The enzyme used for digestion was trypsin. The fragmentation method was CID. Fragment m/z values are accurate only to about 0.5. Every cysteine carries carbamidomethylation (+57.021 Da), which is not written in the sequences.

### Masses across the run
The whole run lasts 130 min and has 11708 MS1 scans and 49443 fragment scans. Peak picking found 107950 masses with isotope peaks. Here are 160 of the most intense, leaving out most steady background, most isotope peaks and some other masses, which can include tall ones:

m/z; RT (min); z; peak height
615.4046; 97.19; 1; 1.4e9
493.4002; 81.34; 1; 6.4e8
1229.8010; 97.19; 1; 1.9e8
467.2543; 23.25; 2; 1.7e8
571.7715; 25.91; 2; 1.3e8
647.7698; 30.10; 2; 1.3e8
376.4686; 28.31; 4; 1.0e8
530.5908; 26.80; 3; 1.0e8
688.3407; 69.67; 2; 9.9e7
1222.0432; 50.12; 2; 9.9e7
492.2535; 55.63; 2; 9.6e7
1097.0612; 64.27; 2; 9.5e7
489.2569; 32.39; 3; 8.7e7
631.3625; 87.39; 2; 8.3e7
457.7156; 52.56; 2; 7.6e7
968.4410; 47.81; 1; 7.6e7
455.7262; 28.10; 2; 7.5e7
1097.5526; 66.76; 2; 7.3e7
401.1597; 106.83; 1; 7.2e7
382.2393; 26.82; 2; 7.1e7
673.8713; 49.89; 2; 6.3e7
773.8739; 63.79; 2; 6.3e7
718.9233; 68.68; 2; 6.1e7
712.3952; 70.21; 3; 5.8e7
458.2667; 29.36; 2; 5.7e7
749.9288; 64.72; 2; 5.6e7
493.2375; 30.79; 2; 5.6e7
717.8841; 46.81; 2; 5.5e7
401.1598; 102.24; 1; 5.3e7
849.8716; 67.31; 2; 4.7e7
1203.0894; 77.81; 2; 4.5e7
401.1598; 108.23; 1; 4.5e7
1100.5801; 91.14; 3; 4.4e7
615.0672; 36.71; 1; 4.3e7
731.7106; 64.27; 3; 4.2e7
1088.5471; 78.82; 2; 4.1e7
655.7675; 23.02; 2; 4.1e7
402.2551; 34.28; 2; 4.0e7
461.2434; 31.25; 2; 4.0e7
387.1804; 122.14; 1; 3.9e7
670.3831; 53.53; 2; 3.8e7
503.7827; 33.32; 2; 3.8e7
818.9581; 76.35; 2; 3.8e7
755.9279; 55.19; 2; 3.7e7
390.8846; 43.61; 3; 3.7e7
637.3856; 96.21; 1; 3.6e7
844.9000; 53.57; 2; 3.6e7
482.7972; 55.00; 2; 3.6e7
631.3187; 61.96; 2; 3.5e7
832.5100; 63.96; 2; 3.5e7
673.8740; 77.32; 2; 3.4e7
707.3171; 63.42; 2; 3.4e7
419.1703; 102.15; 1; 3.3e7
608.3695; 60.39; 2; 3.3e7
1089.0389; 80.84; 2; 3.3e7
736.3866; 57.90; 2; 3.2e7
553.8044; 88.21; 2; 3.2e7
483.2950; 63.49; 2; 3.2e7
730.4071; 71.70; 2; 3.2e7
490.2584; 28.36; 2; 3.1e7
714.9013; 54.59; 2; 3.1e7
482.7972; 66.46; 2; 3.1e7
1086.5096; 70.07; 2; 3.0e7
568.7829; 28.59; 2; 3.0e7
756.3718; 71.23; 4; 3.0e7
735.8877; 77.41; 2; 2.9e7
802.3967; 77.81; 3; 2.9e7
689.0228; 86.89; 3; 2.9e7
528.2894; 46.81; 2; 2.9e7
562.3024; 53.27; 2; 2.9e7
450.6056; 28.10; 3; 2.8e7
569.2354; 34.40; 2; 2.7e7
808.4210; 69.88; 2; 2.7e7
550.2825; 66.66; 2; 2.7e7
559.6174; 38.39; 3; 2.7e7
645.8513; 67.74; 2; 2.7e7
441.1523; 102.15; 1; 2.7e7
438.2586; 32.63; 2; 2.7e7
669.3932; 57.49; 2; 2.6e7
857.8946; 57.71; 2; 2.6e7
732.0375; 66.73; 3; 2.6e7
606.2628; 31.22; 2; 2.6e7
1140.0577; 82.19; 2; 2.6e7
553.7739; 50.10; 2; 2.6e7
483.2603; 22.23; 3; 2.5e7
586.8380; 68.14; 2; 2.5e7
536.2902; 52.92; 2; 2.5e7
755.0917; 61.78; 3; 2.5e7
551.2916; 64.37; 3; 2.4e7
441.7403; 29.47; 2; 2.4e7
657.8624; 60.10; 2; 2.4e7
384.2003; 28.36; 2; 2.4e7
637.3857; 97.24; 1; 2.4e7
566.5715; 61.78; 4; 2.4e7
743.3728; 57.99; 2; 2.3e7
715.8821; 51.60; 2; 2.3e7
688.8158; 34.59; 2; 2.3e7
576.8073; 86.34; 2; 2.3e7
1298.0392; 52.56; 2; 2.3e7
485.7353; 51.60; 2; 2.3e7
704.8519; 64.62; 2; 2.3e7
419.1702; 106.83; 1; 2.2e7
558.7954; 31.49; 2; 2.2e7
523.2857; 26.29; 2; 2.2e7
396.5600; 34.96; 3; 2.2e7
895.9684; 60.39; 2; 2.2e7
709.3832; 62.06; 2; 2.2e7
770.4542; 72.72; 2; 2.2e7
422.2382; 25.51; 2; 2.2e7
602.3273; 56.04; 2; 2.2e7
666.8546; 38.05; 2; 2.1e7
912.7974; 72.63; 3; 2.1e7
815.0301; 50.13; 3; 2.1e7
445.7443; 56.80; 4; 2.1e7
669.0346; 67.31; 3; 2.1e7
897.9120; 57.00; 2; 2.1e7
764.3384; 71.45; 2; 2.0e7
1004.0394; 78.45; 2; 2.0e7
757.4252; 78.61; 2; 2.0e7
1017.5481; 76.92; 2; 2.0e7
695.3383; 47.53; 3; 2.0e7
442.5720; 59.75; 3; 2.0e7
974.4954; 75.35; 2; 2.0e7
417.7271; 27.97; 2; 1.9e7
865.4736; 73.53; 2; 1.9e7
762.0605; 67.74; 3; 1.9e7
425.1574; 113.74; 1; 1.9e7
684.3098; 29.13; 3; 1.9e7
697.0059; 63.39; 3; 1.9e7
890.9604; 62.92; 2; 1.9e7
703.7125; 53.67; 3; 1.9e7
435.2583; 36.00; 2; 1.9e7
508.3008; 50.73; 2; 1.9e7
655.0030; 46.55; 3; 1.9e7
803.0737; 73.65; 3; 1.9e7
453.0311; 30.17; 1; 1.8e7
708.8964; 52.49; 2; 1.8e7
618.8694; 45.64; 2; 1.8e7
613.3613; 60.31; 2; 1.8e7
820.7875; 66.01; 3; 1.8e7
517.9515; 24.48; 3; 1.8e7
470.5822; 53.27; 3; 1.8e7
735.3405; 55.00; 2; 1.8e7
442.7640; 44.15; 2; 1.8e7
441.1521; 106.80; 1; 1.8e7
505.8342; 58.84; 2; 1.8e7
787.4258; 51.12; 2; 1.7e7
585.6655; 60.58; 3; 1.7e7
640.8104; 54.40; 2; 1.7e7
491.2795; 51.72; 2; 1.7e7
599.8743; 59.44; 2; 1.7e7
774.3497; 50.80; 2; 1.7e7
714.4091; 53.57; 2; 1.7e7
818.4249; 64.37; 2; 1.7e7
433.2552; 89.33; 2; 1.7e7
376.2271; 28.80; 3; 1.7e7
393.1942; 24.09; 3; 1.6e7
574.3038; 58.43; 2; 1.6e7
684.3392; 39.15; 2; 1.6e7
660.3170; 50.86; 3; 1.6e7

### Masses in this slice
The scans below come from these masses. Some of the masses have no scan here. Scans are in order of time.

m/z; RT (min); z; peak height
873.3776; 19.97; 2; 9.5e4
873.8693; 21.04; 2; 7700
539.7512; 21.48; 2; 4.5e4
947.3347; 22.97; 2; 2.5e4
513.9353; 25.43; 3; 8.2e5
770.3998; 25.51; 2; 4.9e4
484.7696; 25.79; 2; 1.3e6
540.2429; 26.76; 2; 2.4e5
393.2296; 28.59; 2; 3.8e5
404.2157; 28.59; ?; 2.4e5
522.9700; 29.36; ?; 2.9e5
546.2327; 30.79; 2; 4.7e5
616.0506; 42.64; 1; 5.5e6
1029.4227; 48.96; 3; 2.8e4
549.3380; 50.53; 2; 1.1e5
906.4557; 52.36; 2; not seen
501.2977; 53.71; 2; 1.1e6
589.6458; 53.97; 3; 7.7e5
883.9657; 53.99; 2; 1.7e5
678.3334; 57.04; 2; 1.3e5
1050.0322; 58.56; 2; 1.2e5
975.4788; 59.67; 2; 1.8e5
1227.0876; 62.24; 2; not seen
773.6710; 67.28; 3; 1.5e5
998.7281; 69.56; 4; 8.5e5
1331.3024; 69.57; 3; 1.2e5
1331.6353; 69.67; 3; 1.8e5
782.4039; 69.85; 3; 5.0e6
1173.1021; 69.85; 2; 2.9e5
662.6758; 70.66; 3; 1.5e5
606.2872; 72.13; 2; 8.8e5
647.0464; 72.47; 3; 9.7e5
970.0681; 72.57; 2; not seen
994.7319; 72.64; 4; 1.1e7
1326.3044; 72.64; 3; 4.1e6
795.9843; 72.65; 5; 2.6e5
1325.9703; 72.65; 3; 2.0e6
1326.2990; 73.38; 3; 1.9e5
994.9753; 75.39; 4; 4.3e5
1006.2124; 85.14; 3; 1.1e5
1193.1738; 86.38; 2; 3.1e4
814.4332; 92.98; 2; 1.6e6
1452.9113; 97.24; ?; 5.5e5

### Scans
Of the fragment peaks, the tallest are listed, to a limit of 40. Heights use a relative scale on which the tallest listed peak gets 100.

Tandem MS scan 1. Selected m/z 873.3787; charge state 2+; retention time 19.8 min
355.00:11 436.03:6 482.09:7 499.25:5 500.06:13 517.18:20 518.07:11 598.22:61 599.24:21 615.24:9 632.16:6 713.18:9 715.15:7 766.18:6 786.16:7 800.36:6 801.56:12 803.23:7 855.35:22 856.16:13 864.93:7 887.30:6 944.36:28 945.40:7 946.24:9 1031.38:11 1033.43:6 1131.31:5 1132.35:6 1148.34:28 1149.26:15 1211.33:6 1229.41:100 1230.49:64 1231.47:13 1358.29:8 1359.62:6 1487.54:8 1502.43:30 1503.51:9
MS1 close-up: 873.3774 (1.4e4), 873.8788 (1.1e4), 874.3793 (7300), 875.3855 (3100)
Assignment: SGNEEPTSGSSDPQEPK
Conf.: firm
Assigned peaks: 1229.41: y12, 1230.49: y12 isotope, 598.22: y5, 1502.43: b15, 944.36: y9, 1148.34: b12, 599.24: y5 isotope, 517.18: b5, 1149.26: b12 isotope, 500.06: b5-NH3, 801.56: y15++, 355.00: y3-H2O, 1031.38: y10, 713.18: y6, 615.24: y12++, 1503.51: b15 isotope, 946.24: b10, 1358.29: y13, 1487.54: y14, 715.15: b7, 945.40: y9 isotope, 1211.33: y12-H2O, 1132.35: y11, 887.30: y8, 1033.43: b11, 800.36: y7, 1131.31: b12-NH3, 499.25: b5-H2O

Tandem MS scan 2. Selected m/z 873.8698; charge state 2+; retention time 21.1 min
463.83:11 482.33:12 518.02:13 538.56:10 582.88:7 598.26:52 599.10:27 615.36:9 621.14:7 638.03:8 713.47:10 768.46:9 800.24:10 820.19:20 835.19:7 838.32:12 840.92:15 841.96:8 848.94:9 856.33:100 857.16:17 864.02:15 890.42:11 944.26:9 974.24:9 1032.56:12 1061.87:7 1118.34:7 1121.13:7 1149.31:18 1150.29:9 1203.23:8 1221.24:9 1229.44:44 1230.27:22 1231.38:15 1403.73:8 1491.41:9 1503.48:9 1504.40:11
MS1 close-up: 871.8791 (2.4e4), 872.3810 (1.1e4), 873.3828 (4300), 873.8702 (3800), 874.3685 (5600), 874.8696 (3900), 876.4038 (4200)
Compared with scan 1, the neutral mass is about 0.98 Da heavier. Recurring here: that scan's y5, y7, y9, y12 and y12++.
Assignment: SGN[Deamidated]EEPTSGSSDPQEPK
Conf.: good
Assigned peaks: 598.26: y5, 1229.44: y12, 599.10: y5 isotope, 1230.27: y12 isotope, 1149.31: b12, 518.02: b5, 463.83: y9-H2O++, 800.24: y7, 944.26: y9, 1150.29: b12 isotope, 615.36: y12++, 1503.48: b15

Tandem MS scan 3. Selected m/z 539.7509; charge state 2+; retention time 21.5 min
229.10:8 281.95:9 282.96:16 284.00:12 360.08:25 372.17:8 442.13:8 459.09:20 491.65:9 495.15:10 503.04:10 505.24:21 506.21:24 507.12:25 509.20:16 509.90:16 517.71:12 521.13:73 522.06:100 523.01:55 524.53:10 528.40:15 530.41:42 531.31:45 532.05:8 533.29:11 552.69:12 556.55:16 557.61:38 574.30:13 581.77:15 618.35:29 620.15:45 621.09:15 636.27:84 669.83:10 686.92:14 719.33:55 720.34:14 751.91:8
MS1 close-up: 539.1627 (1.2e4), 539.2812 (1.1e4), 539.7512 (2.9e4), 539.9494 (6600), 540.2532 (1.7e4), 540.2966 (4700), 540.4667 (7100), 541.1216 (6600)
Assignment: NGGMVDATTGR
Conf.: good
Assigned peaks: 719.33: y7, 620.15: y6, 530.41: precursor-H2O++, 360.08: b4, 505.24: y5, 459.09: b5, 621.09: y6 isotope, 720.34: y7 isotope, 574.30: b6, 442.13: b5-NH3, 229.10: b3

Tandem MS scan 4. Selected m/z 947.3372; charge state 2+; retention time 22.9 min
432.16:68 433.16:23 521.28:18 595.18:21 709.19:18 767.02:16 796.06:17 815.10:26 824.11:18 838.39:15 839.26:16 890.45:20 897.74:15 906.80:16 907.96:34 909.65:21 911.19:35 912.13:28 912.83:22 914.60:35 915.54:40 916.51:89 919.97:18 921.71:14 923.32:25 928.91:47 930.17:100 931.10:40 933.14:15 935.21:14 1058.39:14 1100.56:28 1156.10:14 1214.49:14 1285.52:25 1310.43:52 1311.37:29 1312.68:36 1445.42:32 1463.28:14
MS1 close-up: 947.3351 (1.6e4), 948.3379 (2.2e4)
Assignment: SCDSCANNM[Oxidation]ENYCPR
Conf.: good
Assigned peaks: 432.16: y3, 1445.42: b12-NH3, 433.16: y3 isotope, 595.18: y4, 824.11: y13++, 709.19: y5, 838.39: y6

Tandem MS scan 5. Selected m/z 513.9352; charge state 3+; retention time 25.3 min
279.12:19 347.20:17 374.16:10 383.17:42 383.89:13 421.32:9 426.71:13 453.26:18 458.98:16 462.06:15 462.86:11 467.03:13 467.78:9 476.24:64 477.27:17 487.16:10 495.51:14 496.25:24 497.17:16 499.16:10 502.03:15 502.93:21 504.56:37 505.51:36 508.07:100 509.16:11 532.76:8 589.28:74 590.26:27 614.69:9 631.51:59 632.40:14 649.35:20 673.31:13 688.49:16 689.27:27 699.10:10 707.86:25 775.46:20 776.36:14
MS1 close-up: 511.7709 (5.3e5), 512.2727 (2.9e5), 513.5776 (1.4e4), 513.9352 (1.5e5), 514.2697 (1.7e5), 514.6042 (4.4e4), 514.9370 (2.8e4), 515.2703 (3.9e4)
Assignment: YDKKDDSVLEVTK
Conf.: firm
Assigned peaks: 508.07: precursor-H2O+++, 589.28: y5, 476.24: y4, 631.51: y11++, 383.17: b6++, 590.26: y5 isotope, 775.46: y7, 279.12: b2, 347.20: y3, 477.27: y4 isotope, 688.49: y6 or b12-H2O++, 426.71: b7++, 532.76: b9++

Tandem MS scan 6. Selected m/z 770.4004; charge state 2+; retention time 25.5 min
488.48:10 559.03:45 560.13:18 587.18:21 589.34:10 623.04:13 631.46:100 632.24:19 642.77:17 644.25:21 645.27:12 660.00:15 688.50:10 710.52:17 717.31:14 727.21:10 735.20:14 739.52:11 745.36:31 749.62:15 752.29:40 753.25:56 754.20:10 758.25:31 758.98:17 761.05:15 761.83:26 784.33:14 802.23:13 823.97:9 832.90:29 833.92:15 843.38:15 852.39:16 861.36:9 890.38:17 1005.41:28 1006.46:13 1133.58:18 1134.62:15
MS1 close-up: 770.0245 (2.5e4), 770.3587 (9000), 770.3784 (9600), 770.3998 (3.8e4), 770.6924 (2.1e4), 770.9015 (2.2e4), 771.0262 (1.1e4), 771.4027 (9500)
Assignment: YDKKDDSVLEVTK
Conf.: firm
Assigned peaks: 631.46: y11++, 1005.41: y9, 1133.58: y10, 890.38: y8, 852.39: b7, 1134.62: y10 isotope, 1006.46: y9 isotope, 688.50: y6, 589.34: y5

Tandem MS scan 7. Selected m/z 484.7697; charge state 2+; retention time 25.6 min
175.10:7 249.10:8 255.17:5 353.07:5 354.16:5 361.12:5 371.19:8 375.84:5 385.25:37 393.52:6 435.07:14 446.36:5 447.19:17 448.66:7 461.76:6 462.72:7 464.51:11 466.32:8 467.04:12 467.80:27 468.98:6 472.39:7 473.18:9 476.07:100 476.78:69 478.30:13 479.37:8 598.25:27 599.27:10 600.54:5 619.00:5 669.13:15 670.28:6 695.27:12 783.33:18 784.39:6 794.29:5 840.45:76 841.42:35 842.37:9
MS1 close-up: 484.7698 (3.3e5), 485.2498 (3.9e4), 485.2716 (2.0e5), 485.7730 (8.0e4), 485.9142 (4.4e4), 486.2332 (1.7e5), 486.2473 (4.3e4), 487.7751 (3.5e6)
Assignment: KGNAYFLR
Conf.: good
Alternatives: KGNAYFIR, speculative
Assigned peaks (top candidate): 476.07: precursor-H2O++, 840.45: y7, 841.42: y7 isotope, 598.25: y4, 783.33: y6, 669.13: y5, 435.07: y3, 599.27: y4 isotope, 371.19: b4, 175.10: y1, 670.28: y5 isotope, 784.39: y6 isotope, 354.16: b4-NH3, 353.07: b4-H2O, 794.29: b7

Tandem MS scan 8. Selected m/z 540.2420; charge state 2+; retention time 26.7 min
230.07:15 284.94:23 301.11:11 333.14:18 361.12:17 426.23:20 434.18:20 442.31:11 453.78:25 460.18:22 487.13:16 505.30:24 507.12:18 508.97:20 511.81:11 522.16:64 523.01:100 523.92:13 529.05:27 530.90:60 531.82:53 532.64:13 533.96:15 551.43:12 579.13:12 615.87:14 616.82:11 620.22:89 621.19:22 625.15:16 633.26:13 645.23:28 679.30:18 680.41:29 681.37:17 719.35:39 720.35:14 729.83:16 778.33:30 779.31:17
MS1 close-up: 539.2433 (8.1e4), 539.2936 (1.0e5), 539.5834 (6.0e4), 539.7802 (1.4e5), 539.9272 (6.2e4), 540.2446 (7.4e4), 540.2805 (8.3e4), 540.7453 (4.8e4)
Compared with scan 3, the neutral mass is about 0.98 Da heavier. The peaks in common include scan 3's y5, y6 and y7.
Assignment: N[Deamidated]GGMVDATTGR
Conf.: good
Assigned peaks: 620.22: y6, 530.90: precursor-H2O++, 719.35: y7, 505.30: y5, 460.18: b5, 621.19: y6 isotope, 434.18: y4, 333.14: y3, 361.12: b4, 230.07: b3, 720.35: y7 isotope

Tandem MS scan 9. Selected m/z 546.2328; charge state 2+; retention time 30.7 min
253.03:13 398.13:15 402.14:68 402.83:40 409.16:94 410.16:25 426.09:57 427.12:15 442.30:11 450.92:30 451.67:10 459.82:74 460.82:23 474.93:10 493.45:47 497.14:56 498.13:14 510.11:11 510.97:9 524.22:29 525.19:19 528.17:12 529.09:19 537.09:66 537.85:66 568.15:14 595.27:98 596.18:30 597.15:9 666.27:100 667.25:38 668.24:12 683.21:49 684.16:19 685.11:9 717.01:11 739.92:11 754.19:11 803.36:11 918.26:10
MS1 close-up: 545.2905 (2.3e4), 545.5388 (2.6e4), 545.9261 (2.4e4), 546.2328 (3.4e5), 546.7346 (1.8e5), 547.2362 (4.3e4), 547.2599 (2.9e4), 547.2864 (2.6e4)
Assignment: [Acetyl]-MDHAADAYR
Conf.: firm
Assigned peaks: 666.27: y6, 595.27: y5, 409.16: y3, 459.82: y8++, 402.14: y7++, 537.09: precursor-H2O++, 426.09: b3, 497.14: b4, 683.21: b6, 667.25: y6 isotope, 596.18: y5 isotope, 524.22: y4, 410.16: y3 isotope, 684.16: b6 isotope, 427.12: b3 isotope, 398.13: a3, 498.13: b4 isotope, 568.15: b5, 803.36: y7, 754.19: b7, 918.26: y8

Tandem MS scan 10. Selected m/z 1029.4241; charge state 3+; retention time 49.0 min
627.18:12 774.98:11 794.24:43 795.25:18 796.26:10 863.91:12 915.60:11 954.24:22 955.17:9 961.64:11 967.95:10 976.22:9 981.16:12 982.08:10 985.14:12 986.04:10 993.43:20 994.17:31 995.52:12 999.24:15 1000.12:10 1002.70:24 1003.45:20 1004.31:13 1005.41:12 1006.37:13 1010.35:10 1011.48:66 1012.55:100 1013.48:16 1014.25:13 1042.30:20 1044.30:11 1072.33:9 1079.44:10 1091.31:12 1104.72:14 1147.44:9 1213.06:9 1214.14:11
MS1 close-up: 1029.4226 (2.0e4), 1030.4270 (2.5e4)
Assignment: QGCPDAYSYPQDDQTSTFACPSGTNYR
Conf.: tentative
Assigned peaks: 794.24: y7, 954.24: y8, 1042.30: b9, 1104.72: y19++, 863.91: b15++, 955.17: y8 isotope

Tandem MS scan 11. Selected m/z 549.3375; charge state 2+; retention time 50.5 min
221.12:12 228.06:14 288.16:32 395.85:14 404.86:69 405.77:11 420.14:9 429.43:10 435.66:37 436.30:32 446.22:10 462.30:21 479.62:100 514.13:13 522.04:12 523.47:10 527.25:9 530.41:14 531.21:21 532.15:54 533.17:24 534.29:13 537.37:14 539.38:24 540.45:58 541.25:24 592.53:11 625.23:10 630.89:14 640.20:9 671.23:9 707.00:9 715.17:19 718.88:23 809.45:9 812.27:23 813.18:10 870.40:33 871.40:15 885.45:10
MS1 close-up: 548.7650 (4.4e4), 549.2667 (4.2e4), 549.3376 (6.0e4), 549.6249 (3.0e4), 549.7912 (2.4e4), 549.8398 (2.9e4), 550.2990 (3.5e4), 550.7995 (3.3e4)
Assignment: LNPTLISAIR
Conf.: speculative
Alternatives: LNPTLIASIR, speculative; VQVLVLSPSR, speculative
Assigned peaks (top candidate): 540.45: precursor-H2O++, 435.66: y8++, 870.40: y8, 288.16: y2, 539.38: b5, 871.40: y8 isotope, 228.06: b2, 446.22: y4

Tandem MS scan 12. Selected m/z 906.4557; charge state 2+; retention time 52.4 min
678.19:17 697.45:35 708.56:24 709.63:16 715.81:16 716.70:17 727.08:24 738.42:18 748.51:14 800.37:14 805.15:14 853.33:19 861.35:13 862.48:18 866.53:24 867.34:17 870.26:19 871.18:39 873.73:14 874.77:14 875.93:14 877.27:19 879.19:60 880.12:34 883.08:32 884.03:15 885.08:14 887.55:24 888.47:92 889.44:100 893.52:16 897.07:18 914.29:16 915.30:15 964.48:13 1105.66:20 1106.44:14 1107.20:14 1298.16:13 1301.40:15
Assignment: VLAICGPGNN[Deamidated]GGDGLVAAR
Conf.: speculative
Alternatives: VLAICGPGN[Deamidated]NGGDGLVAAR, speculative; YCKNMNSVVVQWRK, speculative
Assigned peaks (top candidate): 708.56: y15++, 800.37: y17++

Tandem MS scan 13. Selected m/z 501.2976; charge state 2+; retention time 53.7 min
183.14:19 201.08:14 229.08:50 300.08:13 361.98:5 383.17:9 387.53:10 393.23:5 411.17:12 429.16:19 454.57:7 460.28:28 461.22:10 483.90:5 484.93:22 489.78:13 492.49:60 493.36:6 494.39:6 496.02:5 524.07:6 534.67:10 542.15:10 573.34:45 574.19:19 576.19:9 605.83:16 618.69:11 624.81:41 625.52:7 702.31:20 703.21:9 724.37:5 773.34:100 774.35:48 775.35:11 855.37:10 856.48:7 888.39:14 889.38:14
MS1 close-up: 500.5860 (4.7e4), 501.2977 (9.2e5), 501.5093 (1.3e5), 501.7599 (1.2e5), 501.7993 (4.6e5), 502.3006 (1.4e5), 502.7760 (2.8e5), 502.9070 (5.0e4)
Assignment: IDAELSLLK
Conf.: good
Assigned peaks: 773.34: y7, 492.49: precursor-H2O++, 229.08: b2, 774.35: y7 isotope, 573.34: y5, 460.28: y4, 702.31: y6, 429.16: b4, 574.19: y5 isotope, 201.08: a2, 888.39: y8, 300.08: b3, 411.17: b4-H2O, 855.37: b8, 542.15: b5, 461.22: y4 isotope, 703.21: y6 isotope, 856.48: b8 isotope, 524.07: b5-H2O, 724.37: b7-H2O

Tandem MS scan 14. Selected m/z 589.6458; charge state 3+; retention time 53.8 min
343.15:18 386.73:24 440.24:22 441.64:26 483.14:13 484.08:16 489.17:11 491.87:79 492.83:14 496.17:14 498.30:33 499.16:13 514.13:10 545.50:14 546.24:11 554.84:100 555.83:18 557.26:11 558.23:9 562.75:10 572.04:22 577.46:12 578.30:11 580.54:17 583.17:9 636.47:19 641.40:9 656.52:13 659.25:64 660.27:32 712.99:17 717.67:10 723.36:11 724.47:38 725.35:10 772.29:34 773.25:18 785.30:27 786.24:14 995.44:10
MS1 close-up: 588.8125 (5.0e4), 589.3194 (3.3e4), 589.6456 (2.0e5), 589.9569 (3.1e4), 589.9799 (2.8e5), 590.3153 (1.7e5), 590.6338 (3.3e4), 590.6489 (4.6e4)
Assignment: KLTPTDEPLLYDSFK
Conf.: firm
Assigned peaks: 554.84: b10++, 491.87: y8++, 659.25: y5, 772.29: y6, 498.30: b9++, 660.27: y5 isotope, 785.30: b7, 441.64: b8++, 386.73: y6++, 440.24: b4, 636.47: b11++, 343.15: b3, 773.25: y6 isotope, 712.99: y12++, 496.17: y4, 786.24: b7 isotope, 489.17: b9-H2O++, 995.44: b9

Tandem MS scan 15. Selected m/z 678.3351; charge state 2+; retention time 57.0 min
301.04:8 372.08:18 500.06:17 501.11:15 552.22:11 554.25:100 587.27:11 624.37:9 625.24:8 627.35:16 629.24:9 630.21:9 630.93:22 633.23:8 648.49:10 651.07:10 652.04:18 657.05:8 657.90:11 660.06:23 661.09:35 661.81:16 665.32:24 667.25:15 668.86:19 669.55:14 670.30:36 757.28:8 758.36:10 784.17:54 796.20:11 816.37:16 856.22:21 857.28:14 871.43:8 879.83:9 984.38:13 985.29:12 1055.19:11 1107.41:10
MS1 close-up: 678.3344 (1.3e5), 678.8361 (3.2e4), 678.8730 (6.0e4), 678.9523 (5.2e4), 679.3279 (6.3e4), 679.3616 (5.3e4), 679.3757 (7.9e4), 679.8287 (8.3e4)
Assignment: LQDIEAWQAPNA
Conf.: good
Assigned peaks: 670.30: b6, 856.22: b7, 372.08: y4, 500.06: y5, 669.55: precursor-H2O++, 857.28: b7 isotope, 984.38: b8, 301.04: y3, 757.28: y7

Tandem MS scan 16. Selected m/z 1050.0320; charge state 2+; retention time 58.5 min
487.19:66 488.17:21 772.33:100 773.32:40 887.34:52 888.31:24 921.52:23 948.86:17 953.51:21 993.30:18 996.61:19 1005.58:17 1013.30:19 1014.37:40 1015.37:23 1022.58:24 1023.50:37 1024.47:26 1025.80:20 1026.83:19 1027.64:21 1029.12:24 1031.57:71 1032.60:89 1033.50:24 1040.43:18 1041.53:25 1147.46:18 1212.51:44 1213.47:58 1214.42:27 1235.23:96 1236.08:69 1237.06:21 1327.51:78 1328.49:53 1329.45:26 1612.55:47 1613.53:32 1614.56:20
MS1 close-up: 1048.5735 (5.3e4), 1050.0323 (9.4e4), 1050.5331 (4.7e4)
Assignment: [Acetyl]-AARPTIMVTNDDGIDAAGLR
Conf.: tentative
Assigned peaks: 772.33: y8, 1327.51: b12, 487.19: y5, 1328.49: b12 isotope, 887.34: y9, 1612.55: b15, 1212.51: b11, 773.32: y8 isotope, 1613.53: b15 isotope, 888.31: y9 isotope, 488.17: y5 isotope, 993.30: y19++, 948.86: y18-H2O++

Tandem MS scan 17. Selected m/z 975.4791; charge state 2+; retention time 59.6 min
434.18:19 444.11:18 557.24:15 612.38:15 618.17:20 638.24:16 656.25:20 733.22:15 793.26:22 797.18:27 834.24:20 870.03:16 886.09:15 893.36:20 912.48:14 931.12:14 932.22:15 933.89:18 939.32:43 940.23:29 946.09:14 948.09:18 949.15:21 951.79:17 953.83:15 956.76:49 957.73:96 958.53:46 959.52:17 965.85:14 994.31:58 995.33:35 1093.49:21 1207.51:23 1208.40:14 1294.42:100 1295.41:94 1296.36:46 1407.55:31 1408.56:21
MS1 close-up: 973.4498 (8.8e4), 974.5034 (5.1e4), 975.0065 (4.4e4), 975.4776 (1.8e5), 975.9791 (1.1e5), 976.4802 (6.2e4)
Assignment: VN[Deamidated]SQLISNVCTDALSAEK
Conf.: fair
Alternatives: VNSQ[Deamidated]LISNVCTDALSAEK, speculative
Assigned peaks (top candidate): 1294.42: y12, 1295.41: y12 isotope, 994.31: y9, 939.32: b9-NH3, 995.33: y9 isotope, 1407.55: y13, 940.23: b9-NH3 isotope, 1207.51: y11, 1093.49: y10, 1408.56: y13 isotope, 834.24: y8, 656.25: b6, 618.17: y6, 434.18: y4, 638.24: b6-H2O, 733.22: y7, 1208.40: y11 isotope

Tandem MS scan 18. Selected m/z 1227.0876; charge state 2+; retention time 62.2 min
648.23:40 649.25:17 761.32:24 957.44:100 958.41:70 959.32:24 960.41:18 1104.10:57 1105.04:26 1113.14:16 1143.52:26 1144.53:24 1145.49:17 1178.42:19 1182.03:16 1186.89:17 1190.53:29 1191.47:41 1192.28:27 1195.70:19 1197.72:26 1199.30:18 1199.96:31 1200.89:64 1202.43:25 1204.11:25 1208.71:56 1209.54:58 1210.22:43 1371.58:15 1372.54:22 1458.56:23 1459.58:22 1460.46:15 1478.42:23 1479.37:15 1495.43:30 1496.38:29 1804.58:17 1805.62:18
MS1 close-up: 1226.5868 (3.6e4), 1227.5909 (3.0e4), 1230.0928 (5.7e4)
Assignment: VENSSQSDFSGGNWPVITTAEVK picked at isotope +1
Conf.: good
Assigned peaks: 957.44: y9, 958.41: y9 isotope, 648.23: y6, 1495.43: b14, 1496.38: b14 isotope, 1143.52: y10, 761.32: y7, 1144.53: y10 isotope, 1478.42: b14-NH3, 1458.56: y14, 1459.58: y14 isotope, 1178.42: b12-NH3, 1805.62: b17 isotope, 649.25: y6 isotope, 1804.58: b17, 1479.37: b14-NH3 isotope, 1371.58: y13

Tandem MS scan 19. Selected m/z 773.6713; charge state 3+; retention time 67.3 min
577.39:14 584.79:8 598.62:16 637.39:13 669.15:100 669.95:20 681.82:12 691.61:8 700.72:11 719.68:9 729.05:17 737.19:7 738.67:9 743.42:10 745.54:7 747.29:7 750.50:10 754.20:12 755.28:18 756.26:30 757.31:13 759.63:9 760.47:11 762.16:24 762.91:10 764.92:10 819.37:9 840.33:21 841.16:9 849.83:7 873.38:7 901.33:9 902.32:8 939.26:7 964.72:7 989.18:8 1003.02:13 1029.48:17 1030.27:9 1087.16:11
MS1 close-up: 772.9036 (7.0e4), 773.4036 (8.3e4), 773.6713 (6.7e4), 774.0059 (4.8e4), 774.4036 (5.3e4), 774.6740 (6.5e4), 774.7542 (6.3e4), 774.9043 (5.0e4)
Assignment: DEACHNLVFATCFNTFGGMK
Conf.: good
Assigned peaks: 840.33: b7 or b14++, 754.20: y7, 1087.16: b19++, 901.33: y8, 939.26: b8, 964.72: b16++, 737.19: y7-NH3

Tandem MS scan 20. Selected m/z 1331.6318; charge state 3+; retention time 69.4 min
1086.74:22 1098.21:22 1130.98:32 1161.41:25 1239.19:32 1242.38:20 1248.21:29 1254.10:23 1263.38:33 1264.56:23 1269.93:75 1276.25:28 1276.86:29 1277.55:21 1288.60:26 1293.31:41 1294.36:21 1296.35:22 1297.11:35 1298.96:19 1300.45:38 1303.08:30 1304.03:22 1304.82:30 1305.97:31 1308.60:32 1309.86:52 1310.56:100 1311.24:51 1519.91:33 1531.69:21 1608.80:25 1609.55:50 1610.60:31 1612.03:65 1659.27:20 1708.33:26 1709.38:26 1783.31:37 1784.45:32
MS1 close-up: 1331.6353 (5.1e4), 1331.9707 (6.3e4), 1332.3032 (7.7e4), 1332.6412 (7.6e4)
Assignment: DAPM[Oxidation]FVVGVNEHEYKPDLDIVSN[Deamidated]ASCTTNCLAPLAK
Conf.: tentative
Alternatives: DAPM[Oxidation]FVVGVNEHEYKPDLDIVSNASCTTN[Deamidated]CLAPLAK, speculative
Assigned peaks (top candidate): 1269.93: y34+++, 1609.55: y29++, 1783.31: b32++, 1130.98: y21++, 1276.86: y23++, 1708.33: y31++, 1608.80: y15, 1531.69: y27++, 1659.27: y30++

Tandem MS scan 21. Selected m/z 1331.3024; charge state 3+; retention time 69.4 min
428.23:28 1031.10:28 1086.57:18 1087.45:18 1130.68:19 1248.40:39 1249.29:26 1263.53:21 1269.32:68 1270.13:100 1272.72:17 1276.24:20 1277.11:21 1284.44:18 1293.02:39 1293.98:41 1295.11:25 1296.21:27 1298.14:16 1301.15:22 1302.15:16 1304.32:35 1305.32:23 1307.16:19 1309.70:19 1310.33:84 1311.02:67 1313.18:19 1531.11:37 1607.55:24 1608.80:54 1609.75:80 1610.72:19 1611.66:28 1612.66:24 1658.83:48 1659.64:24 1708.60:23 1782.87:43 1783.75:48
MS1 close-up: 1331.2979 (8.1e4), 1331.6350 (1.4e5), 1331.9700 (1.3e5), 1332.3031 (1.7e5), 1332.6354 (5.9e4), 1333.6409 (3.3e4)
Assignment: DAPM[Oxidation]FVVGVNEHEYKPDLDIVSNASCTTNCLAPLAK
Conf.: good
Assigned peaks: 1269.32: y34+++, 1608.80: y29++, 1782.87: b32++, 1293.98: b23++, 1248.40: y11, 1293.02: y35+++, 1531.11: y27++, 428.23: y4, 1249.29: y11 isotope, 1607.55: y15, 1276.24: y23++, 1130.68: y21++, 1284.44: b23-H2O++ or a12

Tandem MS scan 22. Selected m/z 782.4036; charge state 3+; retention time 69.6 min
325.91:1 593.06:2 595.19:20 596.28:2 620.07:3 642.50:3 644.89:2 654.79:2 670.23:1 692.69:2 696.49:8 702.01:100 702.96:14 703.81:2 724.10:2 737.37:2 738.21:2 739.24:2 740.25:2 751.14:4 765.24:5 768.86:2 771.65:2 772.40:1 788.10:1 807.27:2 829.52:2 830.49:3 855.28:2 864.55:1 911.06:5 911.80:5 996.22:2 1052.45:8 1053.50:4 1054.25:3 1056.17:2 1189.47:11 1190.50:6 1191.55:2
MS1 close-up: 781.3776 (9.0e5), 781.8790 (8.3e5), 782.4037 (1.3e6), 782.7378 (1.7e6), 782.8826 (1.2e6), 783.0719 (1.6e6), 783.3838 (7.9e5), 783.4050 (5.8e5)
Assignment: ELPNAYQFVVDMPGVRPGEVK
Conf.: good
Assigned peaks: 702.01: y19+++, 1052.45: y19++, 765.24: y14++, 911.06: y16++, 642.50: y12++, 829.52: y15++

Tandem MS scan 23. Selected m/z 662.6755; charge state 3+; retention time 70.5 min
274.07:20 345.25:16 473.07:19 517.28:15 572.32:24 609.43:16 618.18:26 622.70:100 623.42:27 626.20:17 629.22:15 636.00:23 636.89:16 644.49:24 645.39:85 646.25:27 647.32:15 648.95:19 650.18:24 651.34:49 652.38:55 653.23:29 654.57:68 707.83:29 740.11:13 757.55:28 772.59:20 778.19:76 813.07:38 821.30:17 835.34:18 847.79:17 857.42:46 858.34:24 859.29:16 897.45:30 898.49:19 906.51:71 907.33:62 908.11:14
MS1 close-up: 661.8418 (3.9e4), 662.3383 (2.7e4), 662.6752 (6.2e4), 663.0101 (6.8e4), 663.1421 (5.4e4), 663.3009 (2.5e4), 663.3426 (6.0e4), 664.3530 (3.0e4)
Assignment: RVDYMSIYASDLVQAVR
Conf.: fair
Assigned peaks: 906.51: b16++, 651.34: b11++, 897.45: b16-H2O++, 707.83: b12++, 757.55: b13++, 618.18: y11++, 572.32: y5, 274.07: y2, 473.07: y4, 821.30: b14++, 847.79: b15-H2O++, 345.25: y3

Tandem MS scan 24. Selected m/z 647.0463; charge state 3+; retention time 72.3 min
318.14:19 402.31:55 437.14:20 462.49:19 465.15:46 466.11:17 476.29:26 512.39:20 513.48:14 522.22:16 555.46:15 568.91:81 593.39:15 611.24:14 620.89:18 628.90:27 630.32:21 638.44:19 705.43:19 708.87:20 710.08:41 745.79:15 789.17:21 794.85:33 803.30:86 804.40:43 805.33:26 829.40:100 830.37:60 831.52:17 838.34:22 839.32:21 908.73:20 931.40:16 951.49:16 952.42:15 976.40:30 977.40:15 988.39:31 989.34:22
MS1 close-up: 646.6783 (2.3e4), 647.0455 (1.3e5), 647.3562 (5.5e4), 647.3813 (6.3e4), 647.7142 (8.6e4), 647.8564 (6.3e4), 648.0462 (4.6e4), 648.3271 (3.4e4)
Assignment: KVAILGAAGGIGQPLAMLMK
Conf.: good
Assigned peaks: 803.30: y7, 568.91: b13++, 402.31: y7++, 804.40: y7 isotope, 988.39: y9, 476.29: b11++, 838.34: b10, 989.34: y9 isotope, 522.22: y4, 931.40: y8, 951.49: b11, 593.39: y5

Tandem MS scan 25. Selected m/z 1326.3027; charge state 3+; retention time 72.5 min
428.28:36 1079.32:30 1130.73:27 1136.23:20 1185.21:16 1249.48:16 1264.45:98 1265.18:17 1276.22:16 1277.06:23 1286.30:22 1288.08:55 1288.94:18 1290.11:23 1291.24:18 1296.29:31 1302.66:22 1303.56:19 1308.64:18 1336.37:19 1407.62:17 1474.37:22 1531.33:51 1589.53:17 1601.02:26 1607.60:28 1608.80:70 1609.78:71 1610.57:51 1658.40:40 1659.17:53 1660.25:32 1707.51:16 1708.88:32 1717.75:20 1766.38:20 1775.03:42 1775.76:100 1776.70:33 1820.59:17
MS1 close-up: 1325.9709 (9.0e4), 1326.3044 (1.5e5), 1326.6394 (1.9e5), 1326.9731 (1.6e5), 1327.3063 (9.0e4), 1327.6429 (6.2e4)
Assignment: DAPMFVVGVNEHEYKPDLDIVSNASCTTNCLAPLAK picked at isotope +1
Conf.: tentative
Alternatives: DAPMFVVGVN[Deamidated]EHEYKPDLDIVSNASCTTNCLAPLAK, speculative; DAPMFVVGVNEHEYKPDLDIVSNASCTTN[Deamidated]CLAPLAK, speculative
Assigned peaks (top candidate): 1608.80: y29++, 1775.03: b32++, 1658.40: y30++, 428.28: y4, 1296.29: b12, 1079.32: b19++, 1607.60: y15, 1130.73: y21++, 1407.62: b13-H2O, 1589.53: y15-H2O, 1276.22: y23++, 1185.21: b21++, 1707.51: y31++

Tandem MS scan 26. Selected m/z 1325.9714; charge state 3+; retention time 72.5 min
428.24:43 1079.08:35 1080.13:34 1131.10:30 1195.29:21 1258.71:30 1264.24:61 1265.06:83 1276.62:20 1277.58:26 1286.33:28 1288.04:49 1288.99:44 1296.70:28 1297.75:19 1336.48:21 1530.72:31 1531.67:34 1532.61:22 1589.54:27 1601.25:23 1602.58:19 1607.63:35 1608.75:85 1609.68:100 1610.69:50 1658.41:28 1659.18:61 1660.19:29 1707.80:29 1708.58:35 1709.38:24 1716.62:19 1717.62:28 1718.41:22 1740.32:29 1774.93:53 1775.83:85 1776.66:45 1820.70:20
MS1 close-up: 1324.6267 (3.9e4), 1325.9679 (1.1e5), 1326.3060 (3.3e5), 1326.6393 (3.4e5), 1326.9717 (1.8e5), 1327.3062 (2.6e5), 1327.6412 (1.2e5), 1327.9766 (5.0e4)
Relative to scan 21, the neutral mass is about 15.99 Da lighter. Shared peaks include scan 21's y4, y15, y27++ and y29++. Shifted by that mass, divided by the ion's charge: scan 21's b32++ to 1774.93, y34+++ to 1264.24, y35+++ to 1288.04.
Assignment: DAPMFVVGVNEHEYKPDLDIVSNASCTTNCLAPLAK
Conf.: good
Assigned peaks: 1608.75: y29++, 1264.24: y34+++, 1774.93: b32++, 1288.04: y35+++, 428.24: y4, 1607.63: y15, 1079.08: b19++, 1530.72: y27++, 1707.80: y31++, 1296.70: b12, 1658.41: y30++, 1277.58: b35+++, 1276.62: y23++ or b23-H2O++, 1602.58: b29++, 1716.62: b15, 1297.75: b12 isotope

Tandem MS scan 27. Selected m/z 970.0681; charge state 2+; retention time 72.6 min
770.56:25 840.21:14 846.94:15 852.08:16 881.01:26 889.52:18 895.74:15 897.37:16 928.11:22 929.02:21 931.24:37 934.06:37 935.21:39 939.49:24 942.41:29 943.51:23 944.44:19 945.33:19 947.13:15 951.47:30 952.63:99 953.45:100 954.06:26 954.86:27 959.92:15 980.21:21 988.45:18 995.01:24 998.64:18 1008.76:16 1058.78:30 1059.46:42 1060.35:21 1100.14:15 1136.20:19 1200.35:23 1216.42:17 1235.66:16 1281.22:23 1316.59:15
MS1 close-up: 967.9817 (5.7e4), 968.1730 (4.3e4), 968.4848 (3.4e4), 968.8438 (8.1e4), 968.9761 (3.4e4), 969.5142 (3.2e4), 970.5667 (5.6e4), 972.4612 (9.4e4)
Same neutral mass as scan 24, in a different charge state and at about the same time. The peaks in common include scan 24's b11, y8 and y9.
Assignment: KVAILGAAGGIGQPLAMLMK
Conf.: tentative
Assigned peaks: 931.24: y8, 951.47: b11, 988.45: y9, 1216.42: b14-NH3

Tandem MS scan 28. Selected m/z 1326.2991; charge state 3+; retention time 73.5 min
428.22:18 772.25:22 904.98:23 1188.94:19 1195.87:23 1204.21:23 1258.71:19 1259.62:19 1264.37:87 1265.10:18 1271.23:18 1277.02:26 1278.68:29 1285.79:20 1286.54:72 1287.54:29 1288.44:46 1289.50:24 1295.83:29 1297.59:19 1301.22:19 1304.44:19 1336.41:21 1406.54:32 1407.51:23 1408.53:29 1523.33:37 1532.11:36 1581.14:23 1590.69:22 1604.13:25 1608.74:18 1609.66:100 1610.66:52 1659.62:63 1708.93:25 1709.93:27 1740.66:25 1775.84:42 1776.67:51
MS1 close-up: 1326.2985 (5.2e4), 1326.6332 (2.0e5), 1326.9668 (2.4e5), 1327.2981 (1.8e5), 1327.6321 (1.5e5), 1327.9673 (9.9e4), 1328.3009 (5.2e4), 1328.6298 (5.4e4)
Assignment: DAPMFVVGVNEHEYKPDLDIVSNASCTTN[Deamidated]CLAPLAK
Conf.: tentative
Alternatives: DAPMFVVGVNEHEYKPDLDIVSN[Deamidated]ASCTTNCLAPLAK, speculative
Assigned peaks (top candidate): 1609.66: y29++, 1264.37: y34+++, 1288.44: y35+++, 1278.68: b12-H2O, 1408.53: b13-NH3, 1581.14: y28++, 1590.69: y15-H2O, 772.25: y7, 1336.41: y12, 1285.79: b23++, 1608.74: y15, 428.22: y4

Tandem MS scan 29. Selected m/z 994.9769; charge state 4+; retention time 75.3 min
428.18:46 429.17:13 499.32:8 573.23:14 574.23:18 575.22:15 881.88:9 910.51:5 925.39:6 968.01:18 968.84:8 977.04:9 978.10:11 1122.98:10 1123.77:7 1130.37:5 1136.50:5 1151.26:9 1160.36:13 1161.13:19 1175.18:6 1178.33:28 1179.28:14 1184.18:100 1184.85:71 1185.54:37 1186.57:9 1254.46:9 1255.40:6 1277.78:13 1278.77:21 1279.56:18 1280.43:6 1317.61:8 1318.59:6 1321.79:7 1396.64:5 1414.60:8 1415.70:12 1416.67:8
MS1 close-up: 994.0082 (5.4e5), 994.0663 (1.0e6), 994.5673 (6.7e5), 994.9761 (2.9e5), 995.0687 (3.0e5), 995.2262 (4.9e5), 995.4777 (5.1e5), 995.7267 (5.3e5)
Assignment: DAPMFVVGVN[Deamidated]EHEYKPDLDIVSNASCTTNCLAPLAK
Conf.: fair
Alternatives: DAPMFVVGVNEHEYKPDLDIVSNASCTTNCLAPLAK picked at isotope +1, speculative
Assigned peaks (top candidate): 1184.18: b32+++, 428.18: y4, 1185.54: b21++, 968.01: y18++, 1160.36: b11 or b31+++, 429.17: y4 isotope, 499.32: y5, 1317.61: y12-H2O, 1321.79: b24++, 1136.50: b20++, 1130.37: y21++

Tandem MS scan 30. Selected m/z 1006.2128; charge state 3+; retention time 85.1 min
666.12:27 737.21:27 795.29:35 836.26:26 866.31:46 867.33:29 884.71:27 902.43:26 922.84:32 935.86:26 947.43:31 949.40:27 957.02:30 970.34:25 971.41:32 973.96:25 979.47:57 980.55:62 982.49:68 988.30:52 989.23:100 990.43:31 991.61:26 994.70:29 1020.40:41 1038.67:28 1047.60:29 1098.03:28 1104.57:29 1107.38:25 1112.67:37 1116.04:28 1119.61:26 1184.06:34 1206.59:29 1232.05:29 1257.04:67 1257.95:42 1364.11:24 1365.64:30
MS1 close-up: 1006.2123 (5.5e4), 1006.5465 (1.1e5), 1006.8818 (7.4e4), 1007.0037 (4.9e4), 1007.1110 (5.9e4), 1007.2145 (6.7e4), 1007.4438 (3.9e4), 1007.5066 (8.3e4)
Assignment: ALKLDGLVIIGGVTSNTDAAQLAETFAEAK
Conf.: tentative
Assigned peaks: 979.47: y9, 866.31: y8, 795.29: y7, 867.33: y8 isotope, 1047.60: y21++, 1038.67: y21-H2O++, 884.71: b18++ or y17++, 666.12: y6, 1107.38: y10

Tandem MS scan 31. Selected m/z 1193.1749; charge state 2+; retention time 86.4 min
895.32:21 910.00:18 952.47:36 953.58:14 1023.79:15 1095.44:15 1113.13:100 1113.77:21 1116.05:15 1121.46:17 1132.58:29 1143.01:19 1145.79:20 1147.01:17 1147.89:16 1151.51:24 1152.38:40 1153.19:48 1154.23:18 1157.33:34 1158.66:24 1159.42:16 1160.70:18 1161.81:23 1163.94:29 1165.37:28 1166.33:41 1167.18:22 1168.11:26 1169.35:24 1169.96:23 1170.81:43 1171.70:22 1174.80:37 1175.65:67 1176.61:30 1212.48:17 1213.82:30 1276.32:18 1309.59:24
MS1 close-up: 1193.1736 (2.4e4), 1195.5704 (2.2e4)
Assignment: LGLEPLVIELDQLGPQGPQLQK
Conf.: tentative
Alternatives: PVPESQLLRTVVLHDGRLAQR picked at isotope +1, speculative
Assigned peaks (top candidate): 952.47: y9, 895.32: y8, 953.58: y9 isotope

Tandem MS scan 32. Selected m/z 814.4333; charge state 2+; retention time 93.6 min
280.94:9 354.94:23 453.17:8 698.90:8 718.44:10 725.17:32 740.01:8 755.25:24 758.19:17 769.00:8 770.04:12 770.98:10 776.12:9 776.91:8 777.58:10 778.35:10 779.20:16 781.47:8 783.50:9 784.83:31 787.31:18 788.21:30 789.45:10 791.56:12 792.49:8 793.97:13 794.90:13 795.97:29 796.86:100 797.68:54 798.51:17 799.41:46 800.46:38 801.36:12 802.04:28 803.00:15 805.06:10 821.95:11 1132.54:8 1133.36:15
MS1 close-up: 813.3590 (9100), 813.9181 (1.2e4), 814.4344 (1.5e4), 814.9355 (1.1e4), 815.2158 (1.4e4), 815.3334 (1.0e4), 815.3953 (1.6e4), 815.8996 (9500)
Assignment: unknown

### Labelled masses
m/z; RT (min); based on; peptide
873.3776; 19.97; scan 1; SGNEEPTSGSSDPQEPK
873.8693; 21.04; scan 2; SGN[Deamidated]EEPTSGSSDPQEPK
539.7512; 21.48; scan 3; NGGMVDATTGR
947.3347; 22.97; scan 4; SCDSCANNM[Oxidation]ENYCPR
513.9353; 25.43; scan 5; YDKKDDSVLEVTK
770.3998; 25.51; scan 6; YDKKDDSVLEVTK
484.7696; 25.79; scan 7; KGNAYFLR
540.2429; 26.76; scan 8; N[Deamidated]GGMVDATTGR
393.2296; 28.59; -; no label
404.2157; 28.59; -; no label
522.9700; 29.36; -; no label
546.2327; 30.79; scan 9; [Acetyl]-MDHAADAYR
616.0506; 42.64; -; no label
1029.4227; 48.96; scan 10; QGCPDAYSYPQDDQTSTFACPSGTNYR (uncertain)
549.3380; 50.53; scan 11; LNPTLISAIR (only a guess)
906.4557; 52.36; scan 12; VLAICGPGNN[Deamidated]GGDGLVAAR (only a guess)
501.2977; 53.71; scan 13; IDAELSLLK
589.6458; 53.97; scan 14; KLTPTDEPLLYDSFK
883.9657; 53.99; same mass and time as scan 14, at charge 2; KLTPTDEPLLYDSFK
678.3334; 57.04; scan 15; LQDIEAWQAPNA
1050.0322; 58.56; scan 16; [Acetyl]-AARPTIMVTNDDGIDAAGLR (uncertain)
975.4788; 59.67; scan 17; VN[Deamidated]SQLISNVCTDALSAEK (site uncertain)
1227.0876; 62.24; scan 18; VENSSQSDFSGGNWPVITTAEVK picked at isotope +1
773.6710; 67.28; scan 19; DEACHNLVFATCFNTFGGMK
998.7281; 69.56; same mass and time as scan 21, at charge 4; DAPM[Oxidation]FVVGVNEHEYKPDLDIVSNASCTTNCLAPLAK
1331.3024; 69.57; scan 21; DAPM[Oxidation]FVVGVNEHEYKPDLDIVSNASCTTNCLAPLAK
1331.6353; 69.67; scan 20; DAPM[Oxidation]FVVGVNEHEYKPDLDIVSN[Deamidated]ASCTTNCLAPLAK (uncertain)
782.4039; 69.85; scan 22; ELPNAYQFVVDMPGVRPGEVK
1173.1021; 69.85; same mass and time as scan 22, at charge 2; ELPNAYQFVVDMPGVRPGEVK
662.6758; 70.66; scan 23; RVDYMSIYASDLVQAVR (uncertain)
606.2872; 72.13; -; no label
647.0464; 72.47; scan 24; KVAILGAAGGIGQPLAMLMK
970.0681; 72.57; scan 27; KVAILGAAGGIGQPLAMLMK (uncertain)
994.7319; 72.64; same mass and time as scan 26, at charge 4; DAPMFVVGVNEHEYKPDLDIVSNASCTTNCLAPLAK
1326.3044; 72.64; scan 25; DAPMFVVGVNEHEYKPDLDIVSNASCTTNCLAPLAK picked at isotope +1 (only a guess)
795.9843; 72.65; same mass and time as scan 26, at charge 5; DAPMFVVGVNEHEYKPDLDIVSNASCTTNCLAPLAK
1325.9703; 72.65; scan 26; DAPMFVVGVNEHEYKPDLDIVSNASCTTNCLAPLAK
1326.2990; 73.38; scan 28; DAPMFVVGVNEHEYKPDLDIVSNASCTTN[Deamidated]CLAPLAK (only a guess)
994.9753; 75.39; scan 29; DAPMFVVGVN[Deamidated]EHEYKPDLDIVSNASCTTNCLAPLAK (uncertain)
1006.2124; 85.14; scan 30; ALKLDGLVIIGGVTSNTDAAQLAETFAEAK (uncertain)
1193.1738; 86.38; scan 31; LGLEPLVIELDQLGPQGPQLQK (uncertain)
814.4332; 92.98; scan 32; no label
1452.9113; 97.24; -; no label